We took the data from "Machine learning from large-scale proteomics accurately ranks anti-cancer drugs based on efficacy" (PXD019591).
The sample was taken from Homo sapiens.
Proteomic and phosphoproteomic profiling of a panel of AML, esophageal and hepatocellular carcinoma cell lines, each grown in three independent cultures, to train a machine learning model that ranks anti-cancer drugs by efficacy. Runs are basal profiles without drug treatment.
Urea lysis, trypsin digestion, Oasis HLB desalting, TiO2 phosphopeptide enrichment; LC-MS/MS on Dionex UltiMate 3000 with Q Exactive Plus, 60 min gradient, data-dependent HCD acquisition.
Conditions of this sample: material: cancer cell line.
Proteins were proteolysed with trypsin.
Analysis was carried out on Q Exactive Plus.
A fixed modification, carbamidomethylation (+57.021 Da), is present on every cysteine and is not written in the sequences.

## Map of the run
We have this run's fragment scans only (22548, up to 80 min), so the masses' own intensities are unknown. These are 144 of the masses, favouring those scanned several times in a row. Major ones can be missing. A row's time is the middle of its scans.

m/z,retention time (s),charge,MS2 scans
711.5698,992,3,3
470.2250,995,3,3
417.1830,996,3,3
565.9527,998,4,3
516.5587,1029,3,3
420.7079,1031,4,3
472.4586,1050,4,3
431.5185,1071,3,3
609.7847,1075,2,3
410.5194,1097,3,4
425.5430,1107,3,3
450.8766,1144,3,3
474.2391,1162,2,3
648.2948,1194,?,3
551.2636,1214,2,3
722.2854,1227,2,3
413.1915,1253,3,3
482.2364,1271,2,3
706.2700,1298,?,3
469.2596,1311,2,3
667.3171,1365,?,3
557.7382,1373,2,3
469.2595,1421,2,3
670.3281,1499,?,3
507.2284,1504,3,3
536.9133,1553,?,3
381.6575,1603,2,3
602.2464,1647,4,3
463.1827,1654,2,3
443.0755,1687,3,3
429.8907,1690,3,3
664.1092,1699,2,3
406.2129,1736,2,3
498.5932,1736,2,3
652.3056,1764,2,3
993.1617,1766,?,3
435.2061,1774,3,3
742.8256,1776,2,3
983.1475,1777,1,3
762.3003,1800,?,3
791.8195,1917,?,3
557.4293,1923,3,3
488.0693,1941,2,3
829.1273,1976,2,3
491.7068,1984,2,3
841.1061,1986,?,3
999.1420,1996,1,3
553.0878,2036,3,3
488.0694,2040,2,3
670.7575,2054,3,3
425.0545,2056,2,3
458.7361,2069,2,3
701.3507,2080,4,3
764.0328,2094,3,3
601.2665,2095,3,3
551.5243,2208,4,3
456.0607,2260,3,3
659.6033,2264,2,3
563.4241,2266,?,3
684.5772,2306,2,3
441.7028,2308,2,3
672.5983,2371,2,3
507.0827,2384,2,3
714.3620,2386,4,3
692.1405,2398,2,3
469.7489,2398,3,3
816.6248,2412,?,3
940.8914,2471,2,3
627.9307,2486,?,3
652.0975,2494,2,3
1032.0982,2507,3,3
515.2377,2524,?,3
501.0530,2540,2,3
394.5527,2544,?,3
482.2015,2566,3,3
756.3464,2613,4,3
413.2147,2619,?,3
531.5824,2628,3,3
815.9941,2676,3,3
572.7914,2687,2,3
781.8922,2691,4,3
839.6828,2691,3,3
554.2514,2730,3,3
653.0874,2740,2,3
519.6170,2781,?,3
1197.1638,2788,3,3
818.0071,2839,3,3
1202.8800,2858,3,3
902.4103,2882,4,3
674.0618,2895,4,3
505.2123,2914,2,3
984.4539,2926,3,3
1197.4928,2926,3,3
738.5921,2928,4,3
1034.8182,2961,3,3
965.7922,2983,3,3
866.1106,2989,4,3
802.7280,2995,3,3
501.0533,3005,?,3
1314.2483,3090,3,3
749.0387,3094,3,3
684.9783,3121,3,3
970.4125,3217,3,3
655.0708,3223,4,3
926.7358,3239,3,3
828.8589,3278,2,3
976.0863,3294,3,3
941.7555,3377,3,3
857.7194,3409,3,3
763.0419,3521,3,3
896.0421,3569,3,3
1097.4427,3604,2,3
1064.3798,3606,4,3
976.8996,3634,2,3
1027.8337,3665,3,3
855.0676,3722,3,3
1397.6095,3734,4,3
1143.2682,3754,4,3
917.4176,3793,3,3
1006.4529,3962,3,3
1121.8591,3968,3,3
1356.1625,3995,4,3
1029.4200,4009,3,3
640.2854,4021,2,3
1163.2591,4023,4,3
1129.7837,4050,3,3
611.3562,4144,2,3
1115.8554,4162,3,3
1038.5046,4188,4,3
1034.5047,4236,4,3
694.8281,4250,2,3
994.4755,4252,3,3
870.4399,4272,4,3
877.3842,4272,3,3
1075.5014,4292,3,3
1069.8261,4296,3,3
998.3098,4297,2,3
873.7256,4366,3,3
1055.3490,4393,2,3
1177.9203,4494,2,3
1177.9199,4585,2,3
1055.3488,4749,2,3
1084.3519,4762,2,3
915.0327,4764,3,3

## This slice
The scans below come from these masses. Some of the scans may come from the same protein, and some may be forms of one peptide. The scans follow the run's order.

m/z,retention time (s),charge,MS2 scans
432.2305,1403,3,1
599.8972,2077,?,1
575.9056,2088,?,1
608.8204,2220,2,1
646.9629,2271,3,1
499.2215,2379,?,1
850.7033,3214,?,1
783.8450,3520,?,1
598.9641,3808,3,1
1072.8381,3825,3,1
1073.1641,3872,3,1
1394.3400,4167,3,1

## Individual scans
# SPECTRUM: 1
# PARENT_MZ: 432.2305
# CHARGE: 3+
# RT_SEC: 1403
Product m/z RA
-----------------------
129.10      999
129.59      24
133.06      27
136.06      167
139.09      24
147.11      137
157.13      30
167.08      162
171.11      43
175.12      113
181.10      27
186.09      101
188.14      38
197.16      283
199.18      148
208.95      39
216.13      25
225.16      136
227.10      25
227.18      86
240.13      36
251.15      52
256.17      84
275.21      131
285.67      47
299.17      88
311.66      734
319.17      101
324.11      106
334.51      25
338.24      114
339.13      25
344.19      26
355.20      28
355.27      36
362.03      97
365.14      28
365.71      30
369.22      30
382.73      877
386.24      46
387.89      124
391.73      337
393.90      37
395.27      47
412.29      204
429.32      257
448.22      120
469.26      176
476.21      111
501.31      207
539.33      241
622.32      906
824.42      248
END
Call: KILGQSS(+79.97)PEKK - fair; alternatively KILGQS(+79.97)SPEKK - speculative
From: AT-rich interactive domain-containing protein 4A (ARID4A, P29374)
Interpreted peaks, assuming the first: 129.10 y1-H2O, 129.59 y2-NH3^2, 147.11 y1, 225.16 b2-NH3, 251.15 y4^2, 275.21 y2, 285.67 y5-H3PO4^2, 338.24 b3-NH3, 355.27 b3, 386.24 y3-H2O, 395.27 b4-NH3, 412.29 b4, 501.31 y4

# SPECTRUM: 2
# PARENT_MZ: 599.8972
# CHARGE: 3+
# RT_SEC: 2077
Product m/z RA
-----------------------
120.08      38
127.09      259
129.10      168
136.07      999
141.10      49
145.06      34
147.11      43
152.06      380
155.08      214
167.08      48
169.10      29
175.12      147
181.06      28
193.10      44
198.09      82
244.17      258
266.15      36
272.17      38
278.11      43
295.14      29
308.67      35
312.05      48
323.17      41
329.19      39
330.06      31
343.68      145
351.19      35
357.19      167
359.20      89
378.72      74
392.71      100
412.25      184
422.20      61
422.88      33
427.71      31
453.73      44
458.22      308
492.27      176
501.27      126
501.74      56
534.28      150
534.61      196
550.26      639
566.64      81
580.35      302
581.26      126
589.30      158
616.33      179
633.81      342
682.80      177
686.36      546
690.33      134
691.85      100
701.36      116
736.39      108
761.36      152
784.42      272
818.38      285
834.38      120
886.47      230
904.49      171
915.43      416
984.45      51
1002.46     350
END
Call: DGYGS(+79.97)PHHT(+79.97)PPYGPR - good
From: M-phase-specific PLK1-interacting protein (MPLKIP, Q8TAP9)
Interpreted peaks: 145.06 a2, 175.12 y1, 272.17 y2, 329.19 y3, 343.68 y6^2, 453.73 y8-H3PO4^2, 589.30 y5, 682.80 y12-H3PO4^2, 686.36 y6

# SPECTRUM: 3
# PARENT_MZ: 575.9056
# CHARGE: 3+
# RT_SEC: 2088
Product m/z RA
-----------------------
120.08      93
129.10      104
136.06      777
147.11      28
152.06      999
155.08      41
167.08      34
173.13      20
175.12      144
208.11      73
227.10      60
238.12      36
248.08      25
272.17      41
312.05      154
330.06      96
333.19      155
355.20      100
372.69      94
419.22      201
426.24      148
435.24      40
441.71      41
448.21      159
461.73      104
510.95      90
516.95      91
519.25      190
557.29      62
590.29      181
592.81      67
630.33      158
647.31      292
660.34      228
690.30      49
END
Call: FLRGS(+79.97)SSS(+79.97)PGAADASR - speculative; alternatively FLRGSS(+79.97)SS(+79.97)PGAADASR - speculative; alternatively FLRGSSS(+79.97)S(+79.97)PGAADASR - speculative; alternatively FLRGS(+79.97)SS(+79.97)SPGAADASR - speculative
From: Protein phosphatase 1M (PPM1M, Q96MI6)
Interpreted peaks, assuming the first: 120.08 Imm-F, 175.12 y1, 333.19 y3, 372.69 y8^2, 448.21 y4, 519.25 y5, 590.29 y6, 630.33 b6-H3PO4, 647.31 y7

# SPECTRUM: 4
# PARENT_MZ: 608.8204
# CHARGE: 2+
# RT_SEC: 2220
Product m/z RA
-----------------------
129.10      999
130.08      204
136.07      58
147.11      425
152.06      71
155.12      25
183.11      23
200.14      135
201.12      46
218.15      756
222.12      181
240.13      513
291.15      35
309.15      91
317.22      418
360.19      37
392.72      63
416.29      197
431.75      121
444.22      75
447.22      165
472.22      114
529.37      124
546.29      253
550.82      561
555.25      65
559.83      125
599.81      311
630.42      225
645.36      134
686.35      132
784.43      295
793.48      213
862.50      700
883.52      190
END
Call: QKS(+79.97)YTLVVAK - firm
From: Band 4.1-like protein 2 (EPB41L2, O43491)
Interpreted peaks: 129.10 y1-H2O, 130.08 y1-NH3, 147.11 y1, 200.14 y2-H2O, 201.12 y2-NH3, 218.15 y2, 240.13 b2-NH3, 317.22 y3, 416.29 y4, 431.75 y8-H3PO4^2, 529.37 y5, 559.83 precursor-H3PO4^2, 599.81 precursor-H2O^2, 630.42 y6, 793.48 y7, 862.50 y8-H3PO4

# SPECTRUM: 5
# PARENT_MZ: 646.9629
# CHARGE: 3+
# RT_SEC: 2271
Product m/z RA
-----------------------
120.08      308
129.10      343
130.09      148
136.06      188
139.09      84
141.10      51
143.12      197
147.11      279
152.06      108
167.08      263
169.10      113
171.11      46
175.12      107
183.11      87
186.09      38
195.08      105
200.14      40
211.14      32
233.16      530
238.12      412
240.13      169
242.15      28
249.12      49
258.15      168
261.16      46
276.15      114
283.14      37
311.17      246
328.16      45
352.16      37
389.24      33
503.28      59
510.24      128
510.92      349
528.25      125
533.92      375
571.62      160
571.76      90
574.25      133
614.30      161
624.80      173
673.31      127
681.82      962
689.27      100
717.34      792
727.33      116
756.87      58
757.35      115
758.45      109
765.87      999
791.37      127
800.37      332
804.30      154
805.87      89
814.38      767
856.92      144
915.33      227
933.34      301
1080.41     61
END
Call: AGLS(+79.97)PANCQSDRVNLEK - firm
From: Ribosome biogenesis protein BMS1 homolog (BMS1, Q14692)
Interpreted peaks: 130.09 y1-NH3, 141.10 internal PA-CO, 143.12 internal GL-CO, 147.11 y1, 169.10 internal PA, 171.11 internal GL, 186.09 internal AN, 242.15 b3, 258.15 y2-H2O, 276.15 y2, 283.14 internal PAN, 311.17 b4-H3PO4, 389.24 y3, 503.28 y4, 614.30 precursor-H3PO4^3, 624.80 y10^2, 673.31 y11-NH3^2, 681.82 y11^2, 717.34 y12^2, 756.87 y13-H2O^2, 757.35 y13-NH3^2, 758.45 y6, 765.87 y13^2, 800.37 y14-H3PO4^2, 856.92 y15-H3PO4^2

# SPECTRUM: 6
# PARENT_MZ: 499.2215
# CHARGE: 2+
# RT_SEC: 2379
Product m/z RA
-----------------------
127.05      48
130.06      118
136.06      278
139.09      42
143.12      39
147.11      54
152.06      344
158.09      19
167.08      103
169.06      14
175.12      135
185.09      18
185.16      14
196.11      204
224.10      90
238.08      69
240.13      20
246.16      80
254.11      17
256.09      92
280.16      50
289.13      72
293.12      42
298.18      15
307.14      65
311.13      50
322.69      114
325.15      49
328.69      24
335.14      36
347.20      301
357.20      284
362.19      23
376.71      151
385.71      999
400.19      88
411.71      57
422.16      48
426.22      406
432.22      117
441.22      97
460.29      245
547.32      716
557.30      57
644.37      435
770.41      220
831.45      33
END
Call: (+42.01)-SGS(+79.97)PSLTAR - firm
From: Isoform 5 of RNA-binding protein 10 (RBM10, P98175-5)
Interpreted peaks: 158.09 y1-NH3, 167.08 internal PS-H2O, 169.06 b2-H2O, 175.12 y1, 185.09 internal PS, 246.16 y2, 256.09 b3-H3PO4, 280.16 internal PSL-H2O, 298.18 internal PSL, 322.69 y6^2, 347.20 y3, 357.20 y7-H3PO4^2, 385.71 y8-H3PO4^2, 460.29 y4, 547.32 y5, 644.37 y6, 770.41 y8-H3PO4

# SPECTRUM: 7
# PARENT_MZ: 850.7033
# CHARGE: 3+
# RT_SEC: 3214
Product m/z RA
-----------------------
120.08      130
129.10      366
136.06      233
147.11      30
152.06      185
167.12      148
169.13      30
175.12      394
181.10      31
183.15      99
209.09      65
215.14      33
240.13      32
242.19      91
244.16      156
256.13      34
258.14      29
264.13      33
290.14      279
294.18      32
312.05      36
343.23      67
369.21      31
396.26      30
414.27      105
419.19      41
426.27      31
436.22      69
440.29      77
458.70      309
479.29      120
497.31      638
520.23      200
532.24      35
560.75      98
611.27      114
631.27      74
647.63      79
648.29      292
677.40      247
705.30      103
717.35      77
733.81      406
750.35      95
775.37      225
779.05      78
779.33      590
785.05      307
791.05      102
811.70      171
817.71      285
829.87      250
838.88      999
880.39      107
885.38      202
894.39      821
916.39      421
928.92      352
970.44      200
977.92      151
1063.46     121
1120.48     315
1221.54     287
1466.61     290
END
Call: S(+79.97)YGTVSQIFGSSSPSPNGFIT(+79.97)TR - speculative; alternatively S(+79.97)YGTVSQIFGSSSPSPNGFITT(+79.97)R - speculative
From: C-type lectin domain family 5 member A (CLEC5A, Q9NY25), if the peptide is right
Interpreted peaks, assuming the first: 120.08 Imm-F, 175.12 y1, 717.35 y5, 916.39 b8, 1063.46 b9, 1120.48 b10

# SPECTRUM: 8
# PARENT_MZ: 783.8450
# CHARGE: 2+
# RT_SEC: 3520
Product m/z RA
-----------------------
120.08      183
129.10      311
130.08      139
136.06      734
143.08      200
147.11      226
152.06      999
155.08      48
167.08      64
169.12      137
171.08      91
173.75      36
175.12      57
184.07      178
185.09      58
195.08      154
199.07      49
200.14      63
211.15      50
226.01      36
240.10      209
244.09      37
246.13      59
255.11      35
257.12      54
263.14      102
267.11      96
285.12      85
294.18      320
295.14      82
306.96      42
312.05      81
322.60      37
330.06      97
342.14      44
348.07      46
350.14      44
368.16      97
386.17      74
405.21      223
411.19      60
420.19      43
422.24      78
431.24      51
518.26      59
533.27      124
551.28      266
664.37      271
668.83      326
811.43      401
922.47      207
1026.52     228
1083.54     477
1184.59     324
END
Call: GGS(+79.97)TTGSQFLEQFK - good; alternatively GGST(+79.97)TGSQFLEQFK - speculative
From: Ubiquitin-associated protein 2-like (UBAP2L, Q14157)
Interpreted peaks, assuming the first: 120.08 Imm-F, 129.10 y1-H2O, 130.08 y1-NH3, 147.11 y1, 184.07 b3-H3PO4, 285.12 b4-H3PO4, 294.18 y2, 386.17 b5-H3PO4, 405.21 y3-NH3, 422.24 y3, 518.26 internal QFLE, 533.27 y4-H2O, 551.28 y4, 664.37 y5, 811.43 y6, 922.47 y7-NH3, 1026.52 y8, 1083.54 y9, 1184.59 y10

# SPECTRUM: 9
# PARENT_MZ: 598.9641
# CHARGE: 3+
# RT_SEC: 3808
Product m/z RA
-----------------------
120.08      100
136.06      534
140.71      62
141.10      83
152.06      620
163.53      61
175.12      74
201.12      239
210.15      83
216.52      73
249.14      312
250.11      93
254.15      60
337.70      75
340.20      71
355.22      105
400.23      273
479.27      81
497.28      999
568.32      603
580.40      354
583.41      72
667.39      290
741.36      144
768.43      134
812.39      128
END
Call: SS(+79.97)GPTSLFAVTVAPPGAR - speculative; alternatively SSGPTS(+79.97)LFAVTVAPPGAR - speculative; alternatively S(+79.97)SGPTSLFAVTVAPPGAR - speculative; alternatively SSGPT(+79.97)SLFAVTVAPPGAR - speculative
From: Heterogeneous nuclear ribonucleoprotein U (HNRNPU, Q00839)
Interpreted peaks, assuming the first: 120.08 Imm-F, 175.12 y1, 201.12 internal SL, 249.14 y5^2, 400.23 y4, 497.28 y5, 568.32 y6, 667.39 y7, 768.43 y8

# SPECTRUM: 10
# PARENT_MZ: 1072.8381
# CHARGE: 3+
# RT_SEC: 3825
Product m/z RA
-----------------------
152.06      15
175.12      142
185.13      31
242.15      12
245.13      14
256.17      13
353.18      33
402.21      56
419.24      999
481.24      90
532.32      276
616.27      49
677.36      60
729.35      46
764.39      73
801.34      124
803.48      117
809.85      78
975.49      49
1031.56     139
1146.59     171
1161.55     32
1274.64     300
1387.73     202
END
Call: PGPTQTLS(+79.97)PNGENNNDIIQDNNGTIIPFR - fair; alternatively PGPTQT(+79.97)LSPNGENNNDIIQDNNGTIIPFR - speculative
From: Microtubule-associated protein RP/EB family member 2 (MAPRE2, Q15555)
Interpreted peaks, assuming the first: 175.12 y1, 242.15 internal IQ, 245.13 internal PF, 353.18 b4, 402.21 y3-NH3, 419.24 y3, 481.24 b5, 532.32 y4, 677.36 b7-H2O, 764.39 b8-H3PO4, 803.48 y7, 975.49 b10-H3PO4, 1031.56 y9, 1146.59 y10, 1161.55 b12-H3PO4, 1274.64 y11, 1387.73 y12

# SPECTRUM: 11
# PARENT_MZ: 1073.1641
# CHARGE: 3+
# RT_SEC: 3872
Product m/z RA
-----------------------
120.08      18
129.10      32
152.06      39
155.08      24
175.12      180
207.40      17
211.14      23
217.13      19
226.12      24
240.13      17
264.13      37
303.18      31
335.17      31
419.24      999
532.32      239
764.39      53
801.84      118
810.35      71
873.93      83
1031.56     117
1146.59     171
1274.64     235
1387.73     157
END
Call: PGPT(+79.97)QTLSPN(+0.98)GENNNDIIQDNNGTIIPFR - tentative; alternatively PGPT(+79.97)QTLSPNGENN(+0.98)NDIIQDNNGTIIPFR - speculative; alternatively PGPT(+79.97)QTLSPNGEN(+0.98)NNDIIQDNNGTIIPFR - speculative; alternatively PGPT(+79.97)QTLSPNGENNN(+0.98)DIIQDNNGTIIPFR - speculative
From: Microtubule-associated protein RP/EB family member 2 (MAPRE2, Q15555)
Interpreted peaks, assuming the first: 120.08 Imm-F, 155.08 b2, 175.12 y1, 211.14 internal IP, 335.17 b4-H3PO4, 419.24 y3, 532.32 y4, 764.39 b8-H3PO4, 1031.56 y9, 1146.59 y10, 1274.64 y11, 1387.73 y12

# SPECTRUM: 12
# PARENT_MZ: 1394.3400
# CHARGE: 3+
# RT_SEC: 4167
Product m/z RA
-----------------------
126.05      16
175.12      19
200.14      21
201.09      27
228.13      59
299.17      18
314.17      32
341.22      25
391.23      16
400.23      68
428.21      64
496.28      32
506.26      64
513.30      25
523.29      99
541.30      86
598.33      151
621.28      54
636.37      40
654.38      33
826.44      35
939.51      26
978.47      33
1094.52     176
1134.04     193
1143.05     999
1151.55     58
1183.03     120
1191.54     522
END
Call: EALNIIGDISTSTVSTPVPPPVDDTWLQSASSHS(+79.97)PTPQR - tentative; alternatively EALNIIGDISTSTVSTPVPPPVDDTWLQSASS(+79.97)HSPTPQR - speculative; alternatively EALNIIGDISTSTVSTPVPPPVDDTWLQSAS(+79.97)SHSPTPQR - speculative
From: Dynamin-2 (DNM2, P50570)
Interpreted peaks, assuming the first: 175.12 y1, 200.14 internal LN-CO, 201.09 b2, 228.13 internal LN, 299.17 internal ALN, 314.17 b3, 341.22 internal LNI, 391.23 internal PVPP, 400.23 y3, 428.21 b4, 506.26 internal PPPVD, 513.30 a5, 523.29 b5-H2O, 541.30 b5, 598.33 y5, 621.28 internal PPPVDD, 636.37 b6-H2O, 654.38 b6, 826.44 b8, 939.51 b9, 978.47 y9-H3PO4, 1094.52 y20-H3PO4^2, 1143.05 y21-H3PO4^2, 1183.03 y21-H2O^2

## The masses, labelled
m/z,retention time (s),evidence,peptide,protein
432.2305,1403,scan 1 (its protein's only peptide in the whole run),KILGQSS(+79.97)PEKK (site uncertain),ARID4A (rests on one peptide)
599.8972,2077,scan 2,DGYGS(+79.97)PHHT(+79.97)PPYGPR,MPLKIP
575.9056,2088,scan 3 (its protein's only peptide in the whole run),FLRGS(+79.97)SSS(+79.97)PGAADASR (site uncertain),PPM1M (rests on one peptide)
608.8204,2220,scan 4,QKS(+79.97)YTLVVAK,EPB41L2
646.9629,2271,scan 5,AGLS(+79.97)PANCQSDRVNLEK,BMS1
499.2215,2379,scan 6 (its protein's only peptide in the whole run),(+42.01)-SGS(+79.97)PSLTAR,RBM10 (rests on one peptide)
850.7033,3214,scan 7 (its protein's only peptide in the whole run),S(+79.97)YGTVSQIFGSSSPSPNGFIT(+79.97)TR (only a guess),"CLEC5A, if the peptide is right (rests on one peptide)"
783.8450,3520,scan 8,GGS(+79.97)TTGSQFLEQFK (site uncertain),UBAP2L
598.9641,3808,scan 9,SS(+79.97)GPTSLFAVTVAPPGAR (site uncertain),HNRNPU
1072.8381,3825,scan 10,PGPTQTLS(+79.97)PNGENNNDIIQDNNGTIIPFR (site uncertain),MAPRE2
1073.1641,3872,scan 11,PGPT(+79.97)QTLSPN(+0.98)GENNNDIIQDNNGTIIPFR (uncertain),MAPRE2
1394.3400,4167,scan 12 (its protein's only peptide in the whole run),EALNIIGDISTSTVSTPVPPPVDDTWLQSASSHS(+79.97)PTPQR (site uncertain),DNM2 (rests on one peptide)